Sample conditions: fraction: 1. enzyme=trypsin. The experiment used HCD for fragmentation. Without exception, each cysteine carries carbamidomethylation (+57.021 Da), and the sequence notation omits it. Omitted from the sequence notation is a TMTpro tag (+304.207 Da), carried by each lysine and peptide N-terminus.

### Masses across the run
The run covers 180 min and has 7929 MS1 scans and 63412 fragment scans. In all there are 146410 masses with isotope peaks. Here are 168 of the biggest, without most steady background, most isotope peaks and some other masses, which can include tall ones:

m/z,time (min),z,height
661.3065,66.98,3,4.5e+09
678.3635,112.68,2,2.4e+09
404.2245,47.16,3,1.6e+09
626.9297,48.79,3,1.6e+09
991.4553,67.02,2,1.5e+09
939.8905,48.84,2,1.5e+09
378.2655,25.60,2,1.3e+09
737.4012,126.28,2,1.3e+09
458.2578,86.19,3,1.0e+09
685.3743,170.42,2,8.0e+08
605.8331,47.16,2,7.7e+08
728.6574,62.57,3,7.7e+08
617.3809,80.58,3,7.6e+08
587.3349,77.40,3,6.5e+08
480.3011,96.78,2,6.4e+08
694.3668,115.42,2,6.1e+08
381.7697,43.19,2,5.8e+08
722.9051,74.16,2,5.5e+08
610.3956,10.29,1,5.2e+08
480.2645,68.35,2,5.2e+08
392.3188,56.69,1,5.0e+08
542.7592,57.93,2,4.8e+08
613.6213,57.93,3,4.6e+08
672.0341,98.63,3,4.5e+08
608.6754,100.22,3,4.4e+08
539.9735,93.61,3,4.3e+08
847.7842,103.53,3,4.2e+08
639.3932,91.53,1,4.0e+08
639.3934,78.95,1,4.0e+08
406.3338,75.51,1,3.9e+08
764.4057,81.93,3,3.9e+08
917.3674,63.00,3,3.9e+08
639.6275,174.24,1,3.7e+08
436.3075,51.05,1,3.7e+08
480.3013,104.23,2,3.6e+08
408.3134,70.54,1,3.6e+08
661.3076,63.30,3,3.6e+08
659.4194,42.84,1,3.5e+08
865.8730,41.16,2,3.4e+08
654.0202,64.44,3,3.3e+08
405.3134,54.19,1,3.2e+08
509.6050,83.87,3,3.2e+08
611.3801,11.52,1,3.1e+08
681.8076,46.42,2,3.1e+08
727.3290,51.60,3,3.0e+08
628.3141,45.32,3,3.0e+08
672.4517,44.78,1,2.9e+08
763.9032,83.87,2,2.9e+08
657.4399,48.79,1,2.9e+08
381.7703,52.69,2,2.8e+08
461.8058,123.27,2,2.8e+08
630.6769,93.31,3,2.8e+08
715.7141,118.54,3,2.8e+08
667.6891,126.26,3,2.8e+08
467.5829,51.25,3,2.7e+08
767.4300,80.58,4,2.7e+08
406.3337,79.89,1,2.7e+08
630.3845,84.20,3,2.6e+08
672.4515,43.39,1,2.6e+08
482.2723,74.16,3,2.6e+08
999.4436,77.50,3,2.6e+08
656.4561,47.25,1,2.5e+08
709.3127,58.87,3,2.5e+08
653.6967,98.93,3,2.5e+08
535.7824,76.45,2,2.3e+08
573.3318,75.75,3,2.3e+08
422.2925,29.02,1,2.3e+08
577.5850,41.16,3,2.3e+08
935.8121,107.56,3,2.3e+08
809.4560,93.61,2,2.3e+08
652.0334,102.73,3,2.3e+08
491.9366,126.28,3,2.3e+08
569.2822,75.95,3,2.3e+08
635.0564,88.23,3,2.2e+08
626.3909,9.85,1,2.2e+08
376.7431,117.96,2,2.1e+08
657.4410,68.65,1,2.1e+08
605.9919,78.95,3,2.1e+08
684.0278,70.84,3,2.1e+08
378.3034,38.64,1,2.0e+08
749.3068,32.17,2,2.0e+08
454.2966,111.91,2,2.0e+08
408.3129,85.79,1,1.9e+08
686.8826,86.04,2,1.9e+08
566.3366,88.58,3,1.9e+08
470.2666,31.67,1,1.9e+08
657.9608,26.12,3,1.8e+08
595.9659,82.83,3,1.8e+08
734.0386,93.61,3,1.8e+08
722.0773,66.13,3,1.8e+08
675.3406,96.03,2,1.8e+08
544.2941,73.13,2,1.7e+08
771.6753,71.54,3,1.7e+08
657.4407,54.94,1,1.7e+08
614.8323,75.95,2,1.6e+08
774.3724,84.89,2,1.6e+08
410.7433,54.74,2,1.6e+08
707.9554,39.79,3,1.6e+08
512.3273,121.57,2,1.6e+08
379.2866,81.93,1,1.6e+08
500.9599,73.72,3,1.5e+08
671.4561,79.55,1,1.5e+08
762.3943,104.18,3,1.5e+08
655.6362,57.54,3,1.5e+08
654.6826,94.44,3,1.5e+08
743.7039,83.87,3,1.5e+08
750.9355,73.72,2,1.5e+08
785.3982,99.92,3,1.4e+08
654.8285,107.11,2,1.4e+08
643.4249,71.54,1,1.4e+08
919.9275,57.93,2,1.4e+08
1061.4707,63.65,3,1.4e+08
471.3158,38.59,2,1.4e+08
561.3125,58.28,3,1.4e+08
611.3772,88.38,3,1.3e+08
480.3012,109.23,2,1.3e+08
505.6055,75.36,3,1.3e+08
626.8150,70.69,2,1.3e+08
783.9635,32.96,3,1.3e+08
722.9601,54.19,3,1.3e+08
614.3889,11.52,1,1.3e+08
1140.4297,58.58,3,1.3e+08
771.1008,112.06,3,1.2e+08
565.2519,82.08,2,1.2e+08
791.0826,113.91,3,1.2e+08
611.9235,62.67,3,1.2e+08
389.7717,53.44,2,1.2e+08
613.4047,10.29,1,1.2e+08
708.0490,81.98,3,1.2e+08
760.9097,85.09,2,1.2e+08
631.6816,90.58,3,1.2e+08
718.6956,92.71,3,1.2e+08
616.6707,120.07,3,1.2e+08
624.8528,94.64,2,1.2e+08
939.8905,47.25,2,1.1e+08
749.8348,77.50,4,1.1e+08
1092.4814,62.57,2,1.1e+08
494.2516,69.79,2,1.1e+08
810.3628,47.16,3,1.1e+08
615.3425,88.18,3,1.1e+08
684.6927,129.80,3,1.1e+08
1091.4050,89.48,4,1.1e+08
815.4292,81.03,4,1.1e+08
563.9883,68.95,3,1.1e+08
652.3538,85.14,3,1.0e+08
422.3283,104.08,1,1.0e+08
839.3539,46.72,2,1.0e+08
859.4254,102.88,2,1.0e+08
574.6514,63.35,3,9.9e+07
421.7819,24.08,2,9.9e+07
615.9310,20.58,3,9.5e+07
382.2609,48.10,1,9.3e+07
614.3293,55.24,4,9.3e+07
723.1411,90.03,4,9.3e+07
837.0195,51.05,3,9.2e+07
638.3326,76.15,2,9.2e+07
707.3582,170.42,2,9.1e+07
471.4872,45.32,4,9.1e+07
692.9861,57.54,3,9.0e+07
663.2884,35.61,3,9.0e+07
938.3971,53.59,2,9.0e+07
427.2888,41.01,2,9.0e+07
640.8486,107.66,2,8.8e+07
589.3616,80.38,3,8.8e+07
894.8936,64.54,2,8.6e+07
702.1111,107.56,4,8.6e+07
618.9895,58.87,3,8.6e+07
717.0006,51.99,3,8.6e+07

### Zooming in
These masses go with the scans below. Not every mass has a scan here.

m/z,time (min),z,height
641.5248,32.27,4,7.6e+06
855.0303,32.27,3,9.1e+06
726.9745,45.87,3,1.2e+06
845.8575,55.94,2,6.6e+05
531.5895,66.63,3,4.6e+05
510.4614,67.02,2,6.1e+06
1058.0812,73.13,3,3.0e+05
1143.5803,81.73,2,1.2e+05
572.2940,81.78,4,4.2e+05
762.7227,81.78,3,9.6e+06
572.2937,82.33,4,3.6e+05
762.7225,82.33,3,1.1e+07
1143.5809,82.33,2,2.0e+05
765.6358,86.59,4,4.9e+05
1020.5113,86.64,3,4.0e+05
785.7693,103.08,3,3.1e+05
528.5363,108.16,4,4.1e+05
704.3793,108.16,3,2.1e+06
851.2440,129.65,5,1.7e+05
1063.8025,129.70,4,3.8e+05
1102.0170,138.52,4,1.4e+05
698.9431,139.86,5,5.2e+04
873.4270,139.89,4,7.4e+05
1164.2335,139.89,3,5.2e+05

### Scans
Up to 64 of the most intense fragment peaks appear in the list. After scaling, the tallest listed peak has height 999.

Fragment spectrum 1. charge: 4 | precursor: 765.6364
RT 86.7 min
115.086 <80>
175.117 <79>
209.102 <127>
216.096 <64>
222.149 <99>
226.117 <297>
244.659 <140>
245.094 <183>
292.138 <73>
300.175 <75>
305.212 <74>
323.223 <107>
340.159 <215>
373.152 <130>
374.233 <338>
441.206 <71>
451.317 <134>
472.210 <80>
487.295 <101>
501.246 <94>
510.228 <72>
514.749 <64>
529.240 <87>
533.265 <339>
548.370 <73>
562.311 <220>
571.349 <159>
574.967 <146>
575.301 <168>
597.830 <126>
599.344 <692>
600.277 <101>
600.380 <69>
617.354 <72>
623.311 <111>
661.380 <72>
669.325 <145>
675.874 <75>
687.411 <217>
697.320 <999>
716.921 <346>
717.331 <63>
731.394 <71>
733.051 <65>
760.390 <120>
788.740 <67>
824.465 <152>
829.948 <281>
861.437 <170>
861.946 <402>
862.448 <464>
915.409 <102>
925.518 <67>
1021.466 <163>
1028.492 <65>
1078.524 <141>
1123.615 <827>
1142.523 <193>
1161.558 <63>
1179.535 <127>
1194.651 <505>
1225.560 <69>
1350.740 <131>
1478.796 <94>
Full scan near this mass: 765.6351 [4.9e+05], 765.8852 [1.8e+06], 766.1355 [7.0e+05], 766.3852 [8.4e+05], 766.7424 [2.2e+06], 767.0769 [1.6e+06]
Matched peaks: y1 (175.117), y4 (487.295), y5 (600.380), y6 (687.411), y7 (824.465), y8 (925.518), y10 (1123.615), y10^2+ (562.311), y11 (1194.651), y11^2+ (597.830), y13 (1350.740), y13^2+ (675.874), y14 (1478.796), y16^2+ (861.946), y16^3+ (574.967), b1 (472.210), b3 (697.320), y14-NH3^2+ (731.394), y16-CH4SO^2+ (829.948), b3-H3PO4 (599.344), a3 (669.325), internal NT (216.096), internal PQ (226.117), internal PM[Oxidation] (245.094), internal PQN (340.159), internal PM[Oxidation]Q (373.152), internal PQNT (441.206), internal PM[Oxidation]QGV (529.240), internal PM[Oxidation]QGVA (600.277), cleaved tag (305.212), y16^3+ iso1 (575.301), y16^2+ iso1 (862.448)
Top candidate: S[Phospho]PQPQNTSLPM[Oxidation]QGVAPTTHSIAQIR
ID confidence: 99%

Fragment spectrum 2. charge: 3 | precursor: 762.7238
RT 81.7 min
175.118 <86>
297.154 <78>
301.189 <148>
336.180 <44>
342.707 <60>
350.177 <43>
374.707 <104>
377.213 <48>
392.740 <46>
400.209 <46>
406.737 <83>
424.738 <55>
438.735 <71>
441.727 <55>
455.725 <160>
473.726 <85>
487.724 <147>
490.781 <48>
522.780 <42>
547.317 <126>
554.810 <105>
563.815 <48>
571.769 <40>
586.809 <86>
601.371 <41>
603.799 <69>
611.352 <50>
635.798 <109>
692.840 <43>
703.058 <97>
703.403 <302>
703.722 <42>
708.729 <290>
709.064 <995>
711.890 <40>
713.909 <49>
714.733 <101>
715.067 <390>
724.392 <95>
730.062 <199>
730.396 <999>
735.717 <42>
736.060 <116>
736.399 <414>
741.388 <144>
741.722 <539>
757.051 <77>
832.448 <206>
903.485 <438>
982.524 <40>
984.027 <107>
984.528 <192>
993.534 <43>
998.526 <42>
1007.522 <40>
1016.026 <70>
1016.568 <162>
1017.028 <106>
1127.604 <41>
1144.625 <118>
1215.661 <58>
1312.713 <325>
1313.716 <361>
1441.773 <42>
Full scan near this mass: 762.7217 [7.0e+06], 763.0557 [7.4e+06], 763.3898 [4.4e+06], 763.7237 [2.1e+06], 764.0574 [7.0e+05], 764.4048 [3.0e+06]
Matched peaks: y1 (175.118), y3 (377.213), y5 (547.317), y7 (703.403), y8 (832.448), y9 (903.485), y10 (1016.568), y11 (1144.625), y12 (1215.661), y13 (1312.713), b3^2+ (350.177), b5^2+ (487.724), b7^2+ (571.769), b8^2+ (635.798), y11-NH3 (1127.604), y11-H2O^2+ (563.815), y14-H2O^2+ (711.890), b3-H3PO4 (601.371), b3-H3PO4^2+ (301.189), b4-H3PO4^2+ (374.707), b5-H3PO4^2+ (438.735), b7-H3PO4^2+ (522.780), b8-H3PO4^2+ (586.809), prec-H3PO4^3+ (730.062), prec-CH4SO^3+ (741.388), prec-NH3^3+ (757.051), internal QPA (297.154), y13 iso1 (1313.716)
Top candidate: RAS[Phospho]M[Oxidation]QPAQIAEGVGITTR
ID confidence: 98%

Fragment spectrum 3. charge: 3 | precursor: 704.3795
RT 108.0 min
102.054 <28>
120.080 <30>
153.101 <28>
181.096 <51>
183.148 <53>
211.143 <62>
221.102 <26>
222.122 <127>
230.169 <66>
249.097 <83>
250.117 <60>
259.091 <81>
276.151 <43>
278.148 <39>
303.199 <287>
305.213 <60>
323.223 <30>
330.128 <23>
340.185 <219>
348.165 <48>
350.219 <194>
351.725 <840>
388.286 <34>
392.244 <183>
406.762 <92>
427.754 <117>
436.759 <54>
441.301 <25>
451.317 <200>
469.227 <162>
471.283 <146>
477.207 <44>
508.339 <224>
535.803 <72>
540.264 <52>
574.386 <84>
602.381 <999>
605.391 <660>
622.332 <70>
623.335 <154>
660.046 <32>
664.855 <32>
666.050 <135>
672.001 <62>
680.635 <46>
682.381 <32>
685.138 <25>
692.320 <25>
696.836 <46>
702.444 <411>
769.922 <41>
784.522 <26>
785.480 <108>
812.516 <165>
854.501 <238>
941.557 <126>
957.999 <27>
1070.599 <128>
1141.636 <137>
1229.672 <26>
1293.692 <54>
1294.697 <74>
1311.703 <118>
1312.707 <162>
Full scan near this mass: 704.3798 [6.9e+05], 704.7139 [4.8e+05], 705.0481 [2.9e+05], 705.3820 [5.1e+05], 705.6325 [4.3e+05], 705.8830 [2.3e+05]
Matched peaks: y1 (451.317), y2 (508.339), y3 (605.391), y3^2+ (303.199), y4 (702.444), y4^2+ (351.725), b1 (392.244), b3 (602.381), b5 (812.516), b6 (941.557), b7 (1070.599), b8 (1141.636), y5-H3PO4 (785.480), y6-H3PO4^2+ (436.759), b2-H2O (471.283), b10-H3PO4 (1311.703), a3 (574.386), a5 (784.522), internal PL-CO (183.148), internal PL (211.143), internal EE (259.091), internal EEA (330.128), internal PLE (340.185), internal PLEE (469.227), internal PLEEA (540.264), imm E (102.054), cleaved tag (305.213), b10-H3PO4 iso1 (1312.707)
Top candidate: SPLPLEEAST[Phospho]PPGK
ID confidence: 90%
Also possible: SPLPLEEAS[Phospho]TPPGK (10%)
Positional isomers that this scan does not fully resolve.

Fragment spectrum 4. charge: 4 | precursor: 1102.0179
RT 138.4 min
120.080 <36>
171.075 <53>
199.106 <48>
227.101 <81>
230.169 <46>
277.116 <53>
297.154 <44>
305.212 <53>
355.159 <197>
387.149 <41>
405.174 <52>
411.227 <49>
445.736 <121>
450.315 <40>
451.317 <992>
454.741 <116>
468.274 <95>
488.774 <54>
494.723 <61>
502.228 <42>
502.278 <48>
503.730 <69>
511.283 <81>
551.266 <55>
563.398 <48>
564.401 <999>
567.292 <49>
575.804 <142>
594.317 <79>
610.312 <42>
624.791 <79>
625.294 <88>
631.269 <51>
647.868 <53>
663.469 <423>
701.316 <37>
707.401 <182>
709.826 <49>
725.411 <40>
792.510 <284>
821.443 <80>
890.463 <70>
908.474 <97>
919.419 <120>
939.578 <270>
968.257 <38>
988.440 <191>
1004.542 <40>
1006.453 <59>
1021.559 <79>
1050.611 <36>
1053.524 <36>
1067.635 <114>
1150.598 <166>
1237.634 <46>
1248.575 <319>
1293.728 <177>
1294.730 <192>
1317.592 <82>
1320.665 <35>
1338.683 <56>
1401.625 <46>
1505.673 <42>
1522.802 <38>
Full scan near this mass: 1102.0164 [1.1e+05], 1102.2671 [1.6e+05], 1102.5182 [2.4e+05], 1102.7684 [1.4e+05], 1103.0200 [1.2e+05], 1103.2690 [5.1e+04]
Matched peaks: y1 (451.317), y2 (564.401), y3 (663.469), y4 (792.510), y5 (939.578), y6 (1067.635), y8 (1293.728), y10 (1522.802), b1 (468.274), b5 (919.419), b6 (1006.453), b8 (1248.575), y6-NH3 (1050.611), b3-H3PO4 (594.317), b4-H3PO4 (707.401), b5-H3PO4 (821.443), b6-H3PO4 (908.474), b6-H2O (988.440), b7-H3PO4 (1021.559), b8-H3PO4 (1150.598), b9-H3PO4 (1237.634), b9-H2O (1317.592), b10-H3PO4 (1338.683), b11-H2O (1505.673), internal PE-CO (199.106), internal PE (227.101), internal FE (277.116), internal PEQ (355.159), internal EQF (405.174), internal PEQF (502.228), internal PEQFE (631.269), imm F (120.080), cleaved tag (305.212), y8 iso1 (1294.730)
Top candidate: YGS[Phospho]LNSLESTSSSGIGSYSTQM[Oxidation]SGTDNPEQFEVLK
ID confidence: 98%

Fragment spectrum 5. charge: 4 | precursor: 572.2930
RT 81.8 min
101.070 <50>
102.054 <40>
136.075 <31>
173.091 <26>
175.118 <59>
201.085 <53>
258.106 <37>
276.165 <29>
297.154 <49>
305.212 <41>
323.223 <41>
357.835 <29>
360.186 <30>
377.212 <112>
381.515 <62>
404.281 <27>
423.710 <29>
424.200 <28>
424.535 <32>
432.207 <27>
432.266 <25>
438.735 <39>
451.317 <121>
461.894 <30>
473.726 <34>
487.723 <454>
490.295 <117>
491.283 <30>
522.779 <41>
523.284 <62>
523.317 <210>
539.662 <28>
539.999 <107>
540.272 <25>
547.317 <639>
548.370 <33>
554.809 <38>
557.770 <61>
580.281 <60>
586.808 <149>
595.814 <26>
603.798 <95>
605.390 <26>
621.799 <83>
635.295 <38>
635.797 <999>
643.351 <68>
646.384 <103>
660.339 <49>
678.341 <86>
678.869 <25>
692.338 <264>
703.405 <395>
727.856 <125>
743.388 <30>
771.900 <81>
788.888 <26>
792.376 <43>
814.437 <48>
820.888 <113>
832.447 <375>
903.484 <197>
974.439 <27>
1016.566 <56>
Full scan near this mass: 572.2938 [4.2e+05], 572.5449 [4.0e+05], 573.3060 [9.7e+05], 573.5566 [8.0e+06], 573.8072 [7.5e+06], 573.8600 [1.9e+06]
The same neutral mass as scan 2, at another charge and at about the same time. Shared peaks include that scan's b8^2+, y1, y3, y5, y7, y8, y9 and y10.
Matched peaks: y1 (175.118), y2 (276.165), y3 (377.212), y4 (490.295), y5 (547.317), y6 (646.384), y7 (703.405), y8 (832.447), y9 (903.484), y10 (1016.566), b5 (974.439), b5^2+ (487.723), b8^2+ (635.797), b9^2+ (692.338), b10^2+ (727.856), b11^2+ (792.376), b12^2+ (820.888), y3-NH3 (360.186), y8-H2O (814.437), b5-H3PO4^2+ (438.735), b7-H3PO4^2+ (522.779), b8-H3PO4^2+ (586.808), b9-H3PO4^2+ (643.351), b10-H3PO4^2+ (678.869), b11-H3PO4^2+ (743.388), b12-H3PO4^2+ (771.900), internal AE-CO (173.091), internal AE (201.085), internal AEG (258.106), internal QPA (297.154), imm Q (101.070), imm E (102.054), cleaved tag (305.212)
Top candidate: RAS[Phospho]M[Oxidation]QPAQIAEGVGITTR
ID confidence: 95%

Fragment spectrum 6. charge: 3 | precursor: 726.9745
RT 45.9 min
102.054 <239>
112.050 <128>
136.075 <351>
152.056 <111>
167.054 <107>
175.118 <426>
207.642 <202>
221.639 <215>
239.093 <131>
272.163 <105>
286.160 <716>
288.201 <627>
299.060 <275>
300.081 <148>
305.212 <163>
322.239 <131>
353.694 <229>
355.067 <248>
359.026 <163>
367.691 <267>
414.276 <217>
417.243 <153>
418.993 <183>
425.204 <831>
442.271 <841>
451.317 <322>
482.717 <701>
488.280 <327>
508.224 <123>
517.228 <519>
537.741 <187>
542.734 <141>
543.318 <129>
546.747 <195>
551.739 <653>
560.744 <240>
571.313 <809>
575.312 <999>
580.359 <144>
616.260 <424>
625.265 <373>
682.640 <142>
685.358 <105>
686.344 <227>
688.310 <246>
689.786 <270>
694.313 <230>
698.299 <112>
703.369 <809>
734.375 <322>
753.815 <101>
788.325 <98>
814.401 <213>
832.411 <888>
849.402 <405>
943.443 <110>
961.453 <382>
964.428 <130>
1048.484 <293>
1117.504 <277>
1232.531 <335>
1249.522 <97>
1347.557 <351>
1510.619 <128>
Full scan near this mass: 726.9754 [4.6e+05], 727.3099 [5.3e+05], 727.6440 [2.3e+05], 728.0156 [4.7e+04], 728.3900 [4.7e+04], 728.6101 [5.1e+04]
Matched peaks: y1 (175.118), y2 (288.201), y3 (417.243), y4 (488.280), y5 (575.312), y6 (703.369), y7 (832.411), y8 (961.453), y9 (1048.484), b1 (442.271), b1^2+ (221.639), b2 (571.313), b2^2+ (286.160), b3 (734.375), b3^2+ (367.691), b4 (849.402), b4^2+ (425.204), b5 (964.428), b5^2+ (482.717), y6-H2O (685.358), y6-NH3 (686.344), y7-H2O (814.401), y8-H2O (943.443), y10-H3PO4 (1117.504), y11-H3PO4 (1232.531), y12-H3PO4 (1347.557), y13-H3PO4 (1510.619), b6-H3PO4^2+ (517.228), b7-H3PO4^2+ (560.744), b8-H3PO4 (1249.522), b8-H3PO4^2+ (625.265), b9-H3PO4^2+ (689.786), b10-H3PO4^2+ (753.815), a1 (414.276), a2 (543.318), prec-H3PO4^3+ (694.313), imm E (102.054), imm Y (136.075), cleaved tag (305.212)
Top candidate: HEYDDS[Phospho]SEEQSAEIR
ID confidence: 98%

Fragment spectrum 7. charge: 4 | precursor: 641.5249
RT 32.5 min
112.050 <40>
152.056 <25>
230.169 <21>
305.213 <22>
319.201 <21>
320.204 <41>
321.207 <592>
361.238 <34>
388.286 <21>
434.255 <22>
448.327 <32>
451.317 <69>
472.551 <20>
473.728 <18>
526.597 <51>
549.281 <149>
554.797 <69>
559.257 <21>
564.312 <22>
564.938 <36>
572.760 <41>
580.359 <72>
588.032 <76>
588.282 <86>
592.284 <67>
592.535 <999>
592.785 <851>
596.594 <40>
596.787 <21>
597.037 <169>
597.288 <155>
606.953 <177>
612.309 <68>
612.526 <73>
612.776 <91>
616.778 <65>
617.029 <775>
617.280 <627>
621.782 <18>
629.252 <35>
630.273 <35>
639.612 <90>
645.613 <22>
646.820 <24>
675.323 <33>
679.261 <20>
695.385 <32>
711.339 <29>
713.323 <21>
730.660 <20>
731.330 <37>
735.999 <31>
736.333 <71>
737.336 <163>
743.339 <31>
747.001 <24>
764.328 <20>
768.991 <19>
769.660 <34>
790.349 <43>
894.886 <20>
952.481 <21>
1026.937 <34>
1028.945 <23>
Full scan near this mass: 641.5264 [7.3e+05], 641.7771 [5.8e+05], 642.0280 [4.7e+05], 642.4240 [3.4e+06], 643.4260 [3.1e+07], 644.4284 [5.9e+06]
Matched peaks: y1 (451.317), y2 (580.359), y3 (695.385), y5 (952.481), y6^2+ (554.797), y7^2+ (612.309), y10^3+ (559.257), b1 (434.255), b2 (549.281), y8-H3PO4^2+ (646.820), y9-H3PO4^2+ (711.339), b4-H3PO4 (675.323), b5-H3PO4 (790.349), b6-H3PO4^2+ (473.728), b9-H3PO4^2+ (679.261), prec-H3PO4^4+ (617.029), cleaved tag (305.213), prec-H3PO4^4+ iso1 (617.280)
Top candidate: EDGS[Phospho]DRES[Phospho]DREQDEK
ID confidence: 90%

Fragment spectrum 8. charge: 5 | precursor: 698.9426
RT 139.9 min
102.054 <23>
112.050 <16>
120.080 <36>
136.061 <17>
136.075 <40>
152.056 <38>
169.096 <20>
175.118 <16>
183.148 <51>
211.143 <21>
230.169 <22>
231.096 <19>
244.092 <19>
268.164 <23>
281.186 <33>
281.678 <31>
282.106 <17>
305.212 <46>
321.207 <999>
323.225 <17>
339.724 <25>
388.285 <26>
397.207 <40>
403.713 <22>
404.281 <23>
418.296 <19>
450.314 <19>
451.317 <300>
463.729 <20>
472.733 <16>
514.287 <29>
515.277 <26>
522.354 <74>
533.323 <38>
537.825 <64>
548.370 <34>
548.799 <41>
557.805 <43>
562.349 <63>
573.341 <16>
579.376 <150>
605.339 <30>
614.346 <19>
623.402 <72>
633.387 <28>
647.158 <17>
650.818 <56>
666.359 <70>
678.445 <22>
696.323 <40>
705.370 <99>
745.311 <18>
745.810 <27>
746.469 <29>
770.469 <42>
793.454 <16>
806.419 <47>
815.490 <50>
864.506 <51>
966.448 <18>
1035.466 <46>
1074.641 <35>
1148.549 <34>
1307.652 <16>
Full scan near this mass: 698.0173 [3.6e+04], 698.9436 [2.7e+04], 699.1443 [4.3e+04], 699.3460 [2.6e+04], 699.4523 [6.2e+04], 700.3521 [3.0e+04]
Matched peaks: y1 (451.317), y2 (579.376), y3 (678.445), y3^2+ (339.724), y5 (864.506), y7 (1074.641), y7^2+ (537.825), y8^2+ (573.341), b1 (404.281), b2 (533.323), b4 (705.370), b5 (806.419), b6 (966.448), y2-NH3^2+ (281.678), b7-H3PO4 (1035.466), b8-H3PO4 (1148.549), a3 (562.349), internal PIG (268.164), internal PIGE (397.207), imm E (102.054), imm F (120.080), imm Y (136.075), cleaved tag (305.212)
Top candidate: VEGDTCS[Phospho]LNEFSITGSTYAPIGEVQK
ID confidence: 95%

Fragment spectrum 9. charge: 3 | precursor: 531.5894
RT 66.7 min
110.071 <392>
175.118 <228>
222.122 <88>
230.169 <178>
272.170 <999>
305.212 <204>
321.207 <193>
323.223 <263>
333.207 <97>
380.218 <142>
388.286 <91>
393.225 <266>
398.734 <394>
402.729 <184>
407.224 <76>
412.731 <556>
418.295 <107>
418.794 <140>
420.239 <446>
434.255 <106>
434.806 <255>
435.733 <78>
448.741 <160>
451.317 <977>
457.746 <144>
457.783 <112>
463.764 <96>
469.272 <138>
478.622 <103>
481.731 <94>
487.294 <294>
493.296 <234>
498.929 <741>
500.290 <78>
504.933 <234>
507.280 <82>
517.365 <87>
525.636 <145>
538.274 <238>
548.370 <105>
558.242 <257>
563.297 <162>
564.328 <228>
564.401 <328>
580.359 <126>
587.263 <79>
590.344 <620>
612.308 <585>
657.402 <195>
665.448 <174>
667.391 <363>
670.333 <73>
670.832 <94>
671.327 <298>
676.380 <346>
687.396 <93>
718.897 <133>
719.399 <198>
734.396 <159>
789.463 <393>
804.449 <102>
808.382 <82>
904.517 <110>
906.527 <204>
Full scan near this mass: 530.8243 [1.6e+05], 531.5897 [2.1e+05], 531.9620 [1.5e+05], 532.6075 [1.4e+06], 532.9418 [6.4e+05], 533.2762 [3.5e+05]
Matched peaks: y1 (175.118), y2 (272.170), y10^2+ (587.263), b1 (420.239), b3 (590.344), b4 (687.396), b5^2+ (412.731), b6^2+ (469.272), y5-H3PO4 (558.242), y6-H3PO4 (671.327), y7-H3PO4 (808.382), y9-H3PO4^2+ (481.731), y10-H3PO4^2+ (538.274), b9-H3PO4^2+ (612.308), prec-H3PO4^3+ (498.929), imm H (110.071), cleaved tag (305.212)
Top candidate: DLGPHLCGS[Phospho]PR
ID confidence: 99%

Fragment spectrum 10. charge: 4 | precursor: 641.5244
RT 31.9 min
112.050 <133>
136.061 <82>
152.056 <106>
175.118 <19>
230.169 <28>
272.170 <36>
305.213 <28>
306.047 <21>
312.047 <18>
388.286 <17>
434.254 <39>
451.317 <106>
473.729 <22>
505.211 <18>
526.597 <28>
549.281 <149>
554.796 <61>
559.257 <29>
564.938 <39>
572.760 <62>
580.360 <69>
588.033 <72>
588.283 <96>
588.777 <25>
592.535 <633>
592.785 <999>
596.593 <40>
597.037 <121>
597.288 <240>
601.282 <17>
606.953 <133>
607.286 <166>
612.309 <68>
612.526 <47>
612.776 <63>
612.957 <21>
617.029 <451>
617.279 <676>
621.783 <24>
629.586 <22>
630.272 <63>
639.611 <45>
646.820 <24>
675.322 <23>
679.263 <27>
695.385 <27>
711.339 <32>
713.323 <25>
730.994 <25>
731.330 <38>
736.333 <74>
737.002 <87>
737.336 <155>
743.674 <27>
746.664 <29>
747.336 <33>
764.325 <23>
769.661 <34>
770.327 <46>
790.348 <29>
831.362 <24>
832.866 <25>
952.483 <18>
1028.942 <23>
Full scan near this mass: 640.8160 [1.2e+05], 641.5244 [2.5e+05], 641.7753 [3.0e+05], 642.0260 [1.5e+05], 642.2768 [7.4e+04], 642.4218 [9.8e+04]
The same precursor as scan 7. Shared peaks include that scan's b2, y1, y2, y3, y5, y6^2+, y7^2+ and y10^3+.
Matched peaks: y1 (451.317), y2 (580.360), y3 (695.385), y5 (952.483), y6^2+ (554.796), y7^2+ (612.309), y10^3+ (559.257), b1 (434.254), b2 (549.281), y8-H3PO4^2+ (646.820), y9-H3PO4^2+ (711.339), b4-H3PO4 (675.322), b5-H3PO4 (790.348), b6-H3PO4^2+ (473.729), b9-H3PO4^2+ (679.263), prec-H3PO4^4+ (617.029), cleaved tag (305.213), prec-H3PO4^4+ iso1 (617.279)
Top candidate: EDGS[Phospho]DRES[Phospho]DREQDEK
ID confidence: 90%

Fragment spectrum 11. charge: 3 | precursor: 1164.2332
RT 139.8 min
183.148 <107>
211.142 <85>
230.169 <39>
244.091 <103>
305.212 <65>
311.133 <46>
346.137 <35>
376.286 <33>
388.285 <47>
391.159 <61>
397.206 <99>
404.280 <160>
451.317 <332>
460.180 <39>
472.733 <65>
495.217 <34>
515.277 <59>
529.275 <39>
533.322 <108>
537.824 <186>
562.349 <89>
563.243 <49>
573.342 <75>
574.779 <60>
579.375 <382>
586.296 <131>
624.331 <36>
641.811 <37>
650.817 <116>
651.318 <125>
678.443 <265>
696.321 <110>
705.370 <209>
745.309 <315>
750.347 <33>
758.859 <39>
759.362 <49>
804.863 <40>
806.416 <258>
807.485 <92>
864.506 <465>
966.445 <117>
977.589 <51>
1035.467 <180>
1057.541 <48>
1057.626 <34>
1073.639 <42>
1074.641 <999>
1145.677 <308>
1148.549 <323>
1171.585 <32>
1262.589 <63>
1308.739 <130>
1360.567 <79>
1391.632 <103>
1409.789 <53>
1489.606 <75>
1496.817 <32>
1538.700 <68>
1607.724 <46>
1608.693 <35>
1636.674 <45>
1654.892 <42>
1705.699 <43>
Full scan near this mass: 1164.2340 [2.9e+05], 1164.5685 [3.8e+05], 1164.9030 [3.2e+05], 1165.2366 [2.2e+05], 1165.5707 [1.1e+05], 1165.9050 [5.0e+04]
Same neutral mass as scan 8, at another charge and at about the same time. Shared peaks include scan 8's b6, y1, y2, y3, y5, y7, y7^2+ and y8^2+.
Matched peaks: y1 (451.317), y2 (579.375), y3 (678.443), y4 (807.485), y5 (864.506), y6 (977.589), y7 (1074.641), y7^2+ (537.824), y8 (1145.677), y8^2+ (573.342), y9 (1308.739), y10 (1409.789), y11 (1496.817), y13 (1654.892), b1 (404.280), b2 (533.322), b4 (705.370), b5 (806.416), b6 (966.445), b9 (1360.567), b10 (1489.606), b11 (1636.674), y17-NH3^2+ (1057.541), b7-H3PO4 (1035.467), b8-H3PO4 (1148.549), b9-H3PO4 (1262.589), b10-H3PO4 (1391.632), b11-H3PO4 (1538.700), b12-H2O (1705.699), a1 (376.286), a3 (562.349), a11 (1608.693), internal PI-CO (183.148), internal PI (211.142), internal NE (244.091), internal NEF (391.159), internal PIGE (397.206), internal PIGEVQ (624.331), cleaved tag (305.212)
Top candidate: VEGDTCS[Phospho]LNEFSITGSTYAPIGEVQK
ID confidence: 99%

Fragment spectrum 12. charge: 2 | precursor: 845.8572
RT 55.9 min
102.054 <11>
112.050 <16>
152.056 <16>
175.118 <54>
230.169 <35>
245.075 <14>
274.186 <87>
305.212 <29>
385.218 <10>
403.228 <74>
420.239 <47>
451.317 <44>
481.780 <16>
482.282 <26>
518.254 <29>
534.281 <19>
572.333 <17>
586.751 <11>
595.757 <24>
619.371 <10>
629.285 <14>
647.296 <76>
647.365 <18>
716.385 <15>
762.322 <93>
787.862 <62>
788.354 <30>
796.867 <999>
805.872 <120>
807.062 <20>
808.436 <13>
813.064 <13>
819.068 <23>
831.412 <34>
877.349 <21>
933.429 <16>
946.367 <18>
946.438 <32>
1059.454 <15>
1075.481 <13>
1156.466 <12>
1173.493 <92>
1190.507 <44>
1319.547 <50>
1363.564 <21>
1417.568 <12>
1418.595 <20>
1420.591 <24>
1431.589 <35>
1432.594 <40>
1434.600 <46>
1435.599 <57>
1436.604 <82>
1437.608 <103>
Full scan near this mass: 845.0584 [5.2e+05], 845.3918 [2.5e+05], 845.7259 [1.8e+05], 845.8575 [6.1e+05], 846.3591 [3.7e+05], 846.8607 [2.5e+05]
Matched peaks: y1 (175.118), y2 (274.186), y3 (403.228), y4 (518.254), y5 (647.296), y6 (762.322), y7 (877.349), b1 (420.239), b2 (534.281), b3 (647.365), y3-H2O (385.218), y5-H2O (629.285), y8-H3PO4 (946.367), y9-H3PO4 (1059.454), y10-H3PO4 (1173.493), b4-H3PO4 (716.385), b5-H3PO4 (831.412), b6-H3PO4 (946.438), b7-H3PO4 (1075.481), b8-H3PO4 (1190.507), b9-H3PO4 (1319.547), a3 (619.371), prec-H3PO4^2+ (796.867), internal DE (245.075), imm E (102.054), cleaved tag (305.212)
Top candidate: DNIS[Phospho]DDEDEVR
ID confidence: 99%

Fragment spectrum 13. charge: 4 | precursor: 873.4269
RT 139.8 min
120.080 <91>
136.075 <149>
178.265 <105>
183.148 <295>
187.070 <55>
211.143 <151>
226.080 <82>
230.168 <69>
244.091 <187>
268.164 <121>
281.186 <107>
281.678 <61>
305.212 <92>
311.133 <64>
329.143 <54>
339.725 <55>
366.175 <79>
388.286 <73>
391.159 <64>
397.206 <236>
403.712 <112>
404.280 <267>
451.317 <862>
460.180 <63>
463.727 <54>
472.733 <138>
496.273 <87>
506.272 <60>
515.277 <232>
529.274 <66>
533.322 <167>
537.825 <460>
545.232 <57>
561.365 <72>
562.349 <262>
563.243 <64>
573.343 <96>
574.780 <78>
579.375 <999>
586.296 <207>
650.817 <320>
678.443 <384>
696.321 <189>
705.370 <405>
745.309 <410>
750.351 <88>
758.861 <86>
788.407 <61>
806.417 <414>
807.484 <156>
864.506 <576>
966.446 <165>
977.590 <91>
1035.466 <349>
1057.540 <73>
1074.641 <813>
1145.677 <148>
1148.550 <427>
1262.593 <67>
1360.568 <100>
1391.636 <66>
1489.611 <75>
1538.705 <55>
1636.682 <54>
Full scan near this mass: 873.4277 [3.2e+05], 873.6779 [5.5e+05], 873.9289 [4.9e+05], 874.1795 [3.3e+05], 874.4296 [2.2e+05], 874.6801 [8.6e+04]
Same neutral mass as scan 11, at another charge and at about the same time. Recurring here: scan 11's y3, y4, y5, y6, y7, y7^2+, y8 and y8^2+.
Matched peaks: y1 (451.317), y2 (579.375), y3 (678.443), y3^2+ (339.725), y4 (807.484), y5 (864.506), y6 (977.590), y7 (1074.641), y7^2+ (537.825), y8 (1145.677), y8^2+ (573.343), b1 (404.280), b2 (533.322), b4 (705.370), b5 (806.417), b6 (966.446), b9 (1360.568), b10 (1489.611), b11 (1636.682), y2-H2O (561.365), y2-NH3^2+ (281.678), y17-NH3^2+ (1057.540), b5-H2O (788.407), b7-H3PO4 (1035.466), b8-H3PO4 (1148.550), b9-H3PO4 (1262.593), b10-H3PO4 (1391.636), b11-H3PO4 (1538.705), a3 (562.349), internal PI-CO (183.148), internal EG (187.070), internal PI (211.143), internal NE-H2O (226.080), internal NE (244.091), internal PIG (268.164), internal NEF (391.159), internal PIGE (397.206), internal PIGEV (496.273), imm F (120.080), imm Y (136.075), cleaved tag (305.212)
Top candidate: VEGDTCS[Phospho]LNEFSITGSTYAPIGEVQK
ID confidence: 99%

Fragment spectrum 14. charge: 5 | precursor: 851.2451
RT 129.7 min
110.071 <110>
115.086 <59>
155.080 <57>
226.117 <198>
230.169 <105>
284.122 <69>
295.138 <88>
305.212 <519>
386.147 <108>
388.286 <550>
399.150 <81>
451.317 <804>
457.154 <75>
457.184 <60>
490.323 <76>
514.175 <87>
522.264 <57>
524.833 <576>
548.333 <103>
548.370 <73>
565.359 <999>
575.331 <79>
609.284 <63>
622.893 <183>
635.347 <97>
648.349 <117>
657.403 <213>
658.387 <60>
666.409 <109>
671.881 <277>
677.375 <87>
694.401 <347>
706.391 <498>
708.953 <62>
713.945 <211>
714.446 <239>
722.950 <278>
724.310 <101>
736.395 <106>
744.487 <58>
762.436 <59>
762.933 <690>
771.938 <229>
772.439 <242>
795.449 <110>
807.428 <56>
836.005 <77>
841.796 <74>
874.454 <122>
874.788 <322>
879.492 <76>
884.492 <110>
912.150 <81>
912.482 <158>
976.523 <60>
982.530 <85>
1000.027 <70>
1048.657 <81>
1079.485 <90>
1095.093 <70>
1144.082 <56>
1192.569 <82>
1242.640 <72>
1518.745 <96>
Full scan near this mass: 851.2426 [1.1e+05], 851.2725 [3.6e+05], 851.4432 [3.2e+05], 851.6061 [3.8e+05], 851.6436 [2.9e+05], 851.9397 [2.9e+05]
Matched peaks: y1 (451.317), y2 (565.359), y3 (694.401), y4 (795.449), y11 (1518.745), b3^2+ (490.323), b6^2+ (671.881), b8^2+ (771.938), b10^2+ (884.492), b12^2+ (1000.027), b17^2+ (1242.640), b18^3+ (874.454), b19^3+ (912.150), y2-NH3 (548.333), y3-NH3 (677.375), b4-H3PO4 (1048.657), b4-H3PO4^2+ (524.833), b6-H3PO4^2+ (622.893), b7-H3PO4^2+ (666.409), b7-H2O^2+ (706.391), b8-H3PO4^2+ (722.950), b8-H2O^2+ (762.933), internal GP (155.080), internal PQ (226.117), internal GPE (284.122), internal PQC (386.147), internal GPED (399.150), internal PEDD (457.154), internal PQCA (457.184), internal PIGPED (609.284), imm H (110.071), cleaved tag (305.212), b8^2+ iso1 (772.439), b18^3+ iso1 (874.788), b19^3+ iso1 (912.482)
Top candidate: EKIS[Phospho]PVSLPQCATGEVVHIPIGPEDDTENK
ID confidence: 90%

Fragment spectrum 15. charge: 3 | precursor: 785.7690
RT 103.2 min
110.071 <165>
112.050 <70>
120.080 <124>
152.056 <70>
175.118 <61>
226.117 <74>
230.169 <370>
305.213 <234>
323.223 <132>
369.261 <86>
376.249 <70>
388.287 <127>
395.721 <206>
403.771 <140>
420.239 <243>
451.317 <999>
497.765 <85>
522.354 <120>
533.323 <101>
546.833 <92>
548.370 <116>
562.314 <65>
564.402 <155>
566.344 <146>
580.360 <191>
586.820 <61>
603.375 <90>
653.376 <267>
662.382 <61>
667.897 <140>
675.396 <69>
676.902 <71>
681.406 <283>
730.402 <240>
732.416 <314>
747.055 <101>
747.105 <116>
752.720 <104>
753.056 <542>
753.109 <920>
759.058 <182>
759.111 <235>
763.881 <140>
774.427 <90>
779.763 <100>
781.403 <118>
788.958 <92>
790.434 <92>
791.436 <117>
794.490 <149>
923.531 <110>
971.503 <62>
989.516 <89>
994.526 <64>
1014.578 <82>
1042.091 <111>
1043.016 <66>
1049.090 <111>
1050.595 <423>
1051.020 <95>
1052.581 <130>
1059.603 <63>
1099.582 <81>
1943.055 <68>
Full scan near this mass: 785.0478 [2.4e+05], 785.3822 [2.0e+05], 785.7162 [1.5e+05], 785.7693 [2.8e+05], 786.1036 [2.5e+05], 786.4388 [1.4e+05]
Matched peaks: y1 (451.317), y2 (580.360), y3 (681.406), y4 (794.490), y5 (923.531), y6 (1052.581), b1^2+ (369.261), b9^2+ (781.403), b2-H3PO4^2+ (403.771), b6-H3PO4^2+ (546.833), b6-H2O^2+ (586.820), b7-H3PO4^2+ (603.375), b8-H3PO4^2+ (667.897), b9-H3PO4^2+ (732.416), b10-H3PO4^2+ (788.958), prec-H3PO4^3+ (753.109), prec-H2O^3+ (779.763), cleaved tag (305.213)
Top candidate: KS[Phospho]GGATIEELTEK
ID confidence: 90%
Also possible: KSGGAT[Phospho]IEELTEK (10%)
Positional isomers that this scan does not fully resolve.

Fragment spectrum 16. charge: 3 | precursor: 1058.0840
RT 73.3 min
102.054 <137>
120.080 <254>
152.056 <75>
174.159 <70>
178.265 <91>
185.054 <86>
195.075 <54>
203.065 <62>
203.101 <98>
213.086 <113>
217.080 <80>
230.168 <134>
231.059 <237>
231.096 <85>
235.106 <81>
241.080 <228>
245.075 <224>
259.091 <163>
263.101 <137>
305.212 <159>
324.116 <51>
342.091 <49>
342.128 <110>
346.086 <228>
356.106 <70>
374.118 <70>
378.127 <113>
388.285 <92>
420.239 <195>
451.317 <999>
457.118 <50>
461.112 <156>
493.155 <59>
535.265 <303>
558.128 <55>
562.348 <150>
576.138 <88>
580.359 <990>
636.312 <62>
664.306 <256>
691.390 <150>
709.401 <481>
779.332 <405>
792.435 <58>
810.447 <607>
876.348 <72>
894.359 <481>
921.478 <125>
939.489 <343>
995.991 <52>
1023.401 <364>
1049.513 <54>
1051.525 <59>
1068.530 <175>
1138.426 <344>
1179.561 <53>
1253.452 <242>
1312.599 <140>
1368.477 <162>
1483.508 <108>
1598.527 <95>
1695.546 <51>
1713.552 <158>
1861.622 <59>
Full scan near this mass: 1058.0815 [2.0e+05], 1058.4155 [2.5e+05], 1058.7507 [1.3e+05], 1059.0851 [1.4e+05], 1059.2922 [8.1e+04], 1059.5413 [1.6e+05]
Matched peaks: y1 (451.317), y2 (580.359), y3 (709.401), y4 (810.447), y5 (939.489), y6 (1068.530), y8 (1312.599), b1 (420.239), b2 (535.265), b3 (664.306), b4 (779.332), b5 (894.359), b6 (1023.401), b7 (1138.426), b8 (1253.452), b9 (1368.477), b10 (1483.508), b11 (1598.527), b12 (1713.552), y2-H2O (562.348), y3-H2O (691.390), y4-H2O (792.435), y5-H2O (921.478), y7-H2O (1179.561), b5-H2O (876.348), b12-H2O (1695.546), a3 (636.312), internal DD-CO (203.065), internal ET-CO (203.101), internal ET-H2O (213.086), internal DE-CO (217.080), internal DD (231.059), internal ET (231.096), internal DF-CO (235.106), internal EE-H2O (241.080), internal DE (245.075), internal EE (259.091), internal DF (263.101), internal DDD (346.086), internal DEE-H2O (356.106), internal DEE (374.118), internal DDF (378.127), internal DDDD (461.112), internal DDDF (493.155), imm E (102.054), imm F (120.080), cleaved tag (305.212)
Top candidate: DDEDDEDDDDDDFDEEETEEK
ID confidence: 99%

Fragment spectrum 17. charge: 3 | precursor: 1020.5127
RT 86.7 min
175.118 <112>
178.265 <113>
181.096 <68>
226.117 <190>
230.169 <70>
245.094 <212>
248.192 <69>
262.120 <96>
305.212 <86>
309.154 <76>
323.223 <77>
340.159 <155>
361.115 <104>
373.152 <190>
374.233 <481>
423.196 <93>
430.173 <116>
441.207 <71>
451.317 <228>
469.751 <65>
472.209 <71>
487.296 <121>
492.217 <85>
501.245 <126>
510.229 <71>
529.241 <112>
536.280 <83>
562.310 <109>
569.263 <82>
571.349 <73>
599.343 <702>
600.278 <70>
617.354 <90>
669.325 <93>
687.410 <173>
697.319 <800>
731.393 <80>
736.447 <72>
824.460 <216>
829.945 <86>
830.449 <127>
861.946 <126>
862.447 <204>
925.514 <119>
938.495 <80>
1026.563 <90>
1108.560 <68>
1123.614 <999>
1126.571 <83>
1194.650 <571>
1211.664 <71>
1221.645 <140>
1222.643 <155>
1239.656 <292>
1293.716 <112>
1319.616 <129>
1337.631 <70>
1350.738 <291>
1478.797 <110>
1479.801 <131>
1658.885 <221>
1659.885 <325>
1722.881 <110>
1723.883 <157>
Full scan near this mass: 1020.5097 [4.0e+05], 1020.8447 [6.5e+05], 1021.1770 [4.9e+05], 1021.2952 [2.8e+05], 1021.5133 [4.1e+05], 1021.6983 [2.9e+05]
Same neutral mass as scan 1, at another charge and at about the same time. The peaks in common include that scan's y7, y8, y10, y10^2+, y11, y13, y14 and y16^2+.
Matched peaks: y1 (175.118), y4 (487.296), y6 (687.410), y7 (824.460), y8 (925.514), y9 (1026.563), y10 (1123.614), y10^2+ (562.310), y11 (1194.650), y12 (1293.716), y13 (1350.738), y14 (1478.797), y16 (1722.881), y16^2+ (861.946), b1 (472.209), b2 (569.263), b3 (697.319), b9 (1337.631), y14-NH3^2+ (731.393), y16-CH4SO (1658.885), y16-CH4SO^2+ (829.945), b3-H3PO4 (599.343), b6-H3PO4 (938.495), b8-H3PO4 (1126.571), b9-H3PO4 (1239.656), b9-H2O (1319.616), a3 (669.325), internal PQ (226.117), internal PM[Oxidation] (245.094), internal PQN (340.159), internal PM[Oxidation]Q (373.152), internal PM[Oxidation]QG (430.173), internal PQNT (441.207), internal PM[Oxidation]QGV (529.241), internal PM[Oxidation]QGVA (600.278), cleaved tag (305.212), y16-CH4SO^2+ iso1 (830.449), y16^2+ iso1 (862.447), y14 iso1 (1479.801), y16-CH4SO iso1 (1659.885), y16 iso1 (1723.883)
Top candidate: S[Phospho]PQPQNTSLPM[Oxidation]QGVAPTTHSIAQIR
ID confidence: 99%

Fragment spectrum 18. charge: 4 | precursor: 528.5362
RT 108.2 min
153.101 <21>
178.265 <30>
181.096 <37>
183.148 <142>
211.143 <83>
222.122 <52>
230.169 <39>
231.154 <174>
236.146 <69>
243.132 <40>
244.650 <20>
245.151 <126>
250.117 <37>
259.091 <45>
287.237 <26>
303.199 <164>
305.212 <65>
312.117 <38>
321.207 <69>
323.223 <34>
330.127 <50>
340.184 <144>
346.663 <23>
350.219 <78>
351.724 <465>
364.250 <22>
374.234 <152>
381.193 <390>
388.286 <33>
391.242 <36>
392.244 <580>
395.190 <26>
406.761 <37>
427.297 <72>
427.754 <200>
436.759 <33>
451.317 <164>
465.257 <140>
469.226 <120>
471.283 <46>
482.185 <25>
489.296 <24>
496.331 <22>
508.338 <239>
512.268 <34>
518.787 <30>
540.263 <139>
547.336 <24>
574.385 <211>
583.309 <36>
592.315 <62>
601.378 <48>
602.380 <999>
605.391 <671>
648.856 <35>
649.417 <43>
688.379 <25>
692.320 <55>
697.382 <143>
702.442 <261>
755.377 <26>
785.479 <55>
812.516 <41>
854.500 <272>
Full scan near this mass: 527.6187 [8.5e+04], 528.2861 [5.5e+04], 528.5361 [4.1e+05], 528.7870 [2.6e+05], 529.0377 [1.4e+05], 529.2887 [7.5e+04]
Same neutral mass as scan 3, in a different charge state and at about the same time. Shared peaks include that scan's b3, b5, y1, y2, y3, y3^2+, y4 and y4^2+.
Matched peaks: y1 (451.317), y2 (508.338), y3 (605.391), y3^2+ (303.199), y4 (702.442), y4^2+ (351.724), y11^2+ (755.377), b1 (392.244), b2 (489.296), b3 (602.380), b5 (812.516), y5-H3PO4 (785.479), y6-H3PO4^2+ (436.759), b2-H2O (471.283), a1 (364.250), a3 (574.385), internal PL-CO (183.148), internal PL (211.143), internal LE (243.132), internal EE (259.091), internal EEA-H2O (312.117), internal EEA (330.127), internal PLE (340.184), internal PLEE (469.226), internal PLEEA (540.263), cleaved tag (305.212)
Top candidate: SPLPLEEAST[Phospho]PPGK
ID confidence: 85%
Also possible: SPLPLEEAS[Phospho]TPPGK (15%)
Positional isomers that this scan does not fully resolve.

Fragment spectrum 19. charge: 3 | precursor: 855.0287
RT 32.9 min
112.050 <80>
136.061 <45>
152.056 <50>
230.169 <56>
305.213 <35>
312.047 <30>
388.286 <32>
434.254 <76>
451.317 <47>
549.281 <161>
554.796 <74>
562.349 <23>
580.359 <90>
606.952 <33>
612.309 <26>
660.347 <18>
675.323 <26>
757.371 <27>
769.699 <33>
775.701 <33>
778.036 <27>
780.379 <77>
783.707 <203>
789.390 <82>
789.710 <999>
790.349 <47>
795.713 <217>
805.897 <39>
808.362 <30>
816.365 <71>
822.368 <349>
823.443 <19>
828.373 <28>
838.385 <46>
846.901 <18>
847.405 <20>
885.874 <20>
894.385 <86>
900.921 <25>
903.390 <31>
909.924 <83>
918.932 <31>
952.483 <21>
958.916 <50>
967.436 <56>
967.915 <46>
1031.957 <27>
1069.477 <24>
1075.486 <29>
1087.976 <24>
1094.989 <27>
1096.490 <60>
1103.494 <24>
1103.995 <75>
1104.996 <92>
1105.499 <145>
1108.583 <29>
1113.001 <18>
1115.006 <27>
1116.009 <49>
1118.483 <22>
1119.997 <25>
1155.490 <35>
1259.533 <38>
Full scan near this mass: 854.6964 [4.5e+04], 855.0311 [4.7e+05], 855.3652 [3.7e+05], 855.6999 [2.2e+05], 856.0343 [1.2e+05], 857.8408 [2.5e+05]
The same neutral mass as scan 10, in a different charge state. Shared peaks include scan 10's b1, b2, y1, y2, y5, y6^2+ and y7^2+.
Matched peaks: y1 (451.317), y2 (580.359), y4 (823.443), y5 (952.483), y6 (1108.583), y6^2+ (554.796), y7^2+ (612.309), y10^2+ (838.385), b1 (434.254), b2 (549.281), y2-H2O (562.349), y10-H3PO4^2+ (789.390), y11-H3PO4^2+ (846.901), y13-H3PO4^2+ (958.916), b4-H3PO4 (675.323), b5-H3PO4 (790.349), b7-H3PO4 (1075.486), prec-H3PO4^3+ (822.368), cleaved tag (305.213), y11-H3PO4^2+ iso1 (847.405)
Top candidate: EDGS[Phospho]DRES[Phospho]DREQDEK
ID confidence: 98%

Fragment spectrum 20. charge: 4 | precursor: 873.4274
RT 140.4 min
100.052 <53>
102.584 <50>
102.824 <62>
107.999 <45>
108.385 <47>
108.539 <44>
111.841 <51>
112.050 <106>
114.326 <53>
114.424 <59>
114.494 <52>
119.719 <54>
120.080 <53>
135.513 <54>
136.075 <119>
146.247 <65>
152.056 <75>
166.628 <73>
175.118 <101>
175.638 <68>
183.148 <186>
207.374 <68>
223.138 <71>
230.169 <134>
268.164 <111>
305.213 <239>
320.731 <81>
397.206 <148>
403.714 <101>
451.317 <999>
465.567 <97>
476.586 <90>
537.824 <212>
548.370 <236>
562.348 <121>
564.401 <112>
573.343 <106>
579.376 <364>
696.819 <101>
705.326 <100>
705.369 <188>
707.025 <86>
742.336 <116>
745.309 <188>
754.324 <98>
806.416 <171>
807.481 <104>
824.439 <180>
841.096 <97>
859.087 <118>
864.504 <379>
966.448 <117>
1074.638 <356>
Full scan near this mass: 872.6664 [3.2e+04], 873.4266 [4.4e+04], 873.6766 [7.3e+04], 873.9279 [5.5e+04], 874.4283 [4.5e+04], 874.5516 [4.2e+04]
Matched peaks: y1 (451.317), y2 (579.376), y4 (807.481), y5 (864.504), y7 (1074.638), y7^2+ (537.824), y8^2+ (573.343), b4 (705.369), b5 (806.416), b6 (966.448), a3 (562.348), internal PIG (268.164), internal PIGE (397.206), imm F (120.080), imm Y (136.075), cleaved tag (305.213)
Top candidate: VEGDTCS[Phospho]LNEFSITGSTYAPIGEVQK
ID confidence: 45%
Also possible: VEGDTCSLNEFS[Phospho]ITGSTYAPIGEVQK (15%); VEGDTCSLNEFSITGS[Phospho]TYAPIGEVQK (10%); VEGDTCSLNEFSITGSTY[Phospho]APIGEVQK (5%)
Positional isomers that this scan does not fully resolve.

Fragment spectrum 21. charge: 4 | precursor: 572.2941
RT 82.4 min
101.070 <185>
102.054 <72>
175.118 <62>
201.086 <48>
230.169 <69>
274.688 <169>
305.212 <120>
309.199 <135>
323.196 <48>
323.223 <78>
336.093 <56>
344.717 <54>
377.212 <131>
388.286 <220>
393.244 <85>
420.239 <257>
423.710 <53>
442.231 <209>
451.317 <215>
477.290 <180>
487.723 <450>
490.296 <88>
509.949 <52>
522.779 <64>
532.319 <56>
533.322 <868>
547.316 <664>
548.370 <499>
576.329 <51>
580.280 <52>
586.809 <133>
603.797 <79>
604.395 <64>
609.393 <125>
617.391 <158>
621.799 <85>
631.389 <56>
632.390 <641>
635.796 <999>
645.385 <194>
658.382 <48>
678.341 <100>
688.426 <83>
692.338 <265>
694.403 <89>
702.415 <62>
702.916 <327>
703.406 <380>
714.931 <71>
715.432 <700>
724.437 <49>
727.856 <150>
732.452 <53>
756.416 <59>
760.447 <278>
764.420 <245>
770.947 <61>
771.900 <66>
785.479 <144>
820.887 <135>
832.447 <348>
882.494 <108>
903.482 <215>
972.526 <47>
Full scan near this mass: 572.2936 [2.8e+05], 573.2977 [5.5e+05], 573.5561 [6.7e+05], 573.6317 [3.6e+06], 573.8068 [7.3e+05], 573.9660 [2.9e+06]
The same neutral mass as scan 2, at another charge. The peaks in common include that scan's b5^2+, b8^2+, y1, y3, y5, y7, y8 and y9.
Matched peaks: y1 (175.118), y3 (377.212), y4 (490.296), y5 (547.316), y7 (703.406), y8 (832.447), y9 (903.482), b5^2+ (487.723), b8^2+ (635.796), b9^2+ (692.338), b10^2+ (727.856), b12^2+ (820.887), b7-H3PO4^2+ (522.779), b8-H3PO4^2+ (586.809), b12-H3PO4^2+ (771.900), imm Q (101.070), imm E (102.054), cleaved tag (305.212)
Top candidate: RAS[Phospho]M[Oxidation]QPAQIAEGVGITTR
ID confidence: 90%

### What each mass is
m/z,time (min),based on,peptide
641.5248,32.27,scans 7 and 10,EDGS[Phospho]DRES[Phospho]DREQDEK
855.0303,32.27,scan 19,EDGS[Phospho]DRES[Phospho]DREQDEK
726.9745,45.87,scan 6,HEYDDS[Phospho]SEEQSAEIR
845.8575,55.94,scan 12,DNIS[Phospho]DDEDEVR
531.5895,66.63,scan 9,DLGPHLCGS[Phospho]PR
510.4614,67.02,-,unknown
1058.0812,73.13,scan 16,DDEDDEDDDDDDFDEEETEEK
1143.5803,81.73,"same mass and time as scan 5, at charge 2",RAS[Phospho]M[Oxidation]QPAQIAEGVGITTR
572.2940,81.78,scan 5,RAS[Phospho]M[Oxidation]QPAQIAEGVGITTR
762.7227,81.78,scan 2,RAS[Phospho]M[Oxidation]QPAQIAEGVGITTR
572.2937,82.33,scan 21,RAS[Phospho]M[Oxidation]QPAQIAEGVGITTR
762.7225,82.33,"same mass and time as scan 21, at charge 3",RAS[Phospho]M[Oxidation]QPAQIAEGVGITTR
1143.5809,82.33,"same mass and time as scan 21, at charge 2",RAS[Phospho]M[Oxidation]QPAQIAEGVGITTR
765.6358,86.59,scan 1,S[Phospho]PQPQNTSLPM[Oxidation]QGVAPTTHSIAQIR
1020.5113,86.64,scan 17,S[Phospho]PQPQNTSLPM[Oxidation]QGVAPTTHSIAQIR
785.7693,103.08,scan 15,KS[Phospho]GGATIEELTEK (site uncertain)
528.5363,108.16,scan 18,SPLPLEEAST[Phospho]PPGK (site uncertain)
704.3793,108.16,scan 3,SPLPLEEAST[Phospho]PPGK (site uncertain)
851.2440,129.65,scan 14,EKIS[Phospho]PVSLPQCATGEVVHIPIGPEDDTENK
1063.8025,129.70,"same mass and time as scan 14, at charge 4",EKIS[Phospho]PVSLPQCATGEVVHIPIGPEDDTENK
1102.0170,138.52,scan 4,YGS[Phospho]LNSLESTSSSGIGSYSTQM[Oxidation]SGTDNPEQFEVLK
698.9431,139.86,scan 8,VEGDTCS[Phospho]LNEFSITGSTYAPIGEVQK
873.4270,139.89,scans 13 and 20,VEGDTCS[Phospho]LNEFSITGSTYAPIGEVQK
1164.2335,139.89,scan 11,VEGDTCS[Phospho]LNEFSITGSTYAPIGEVQK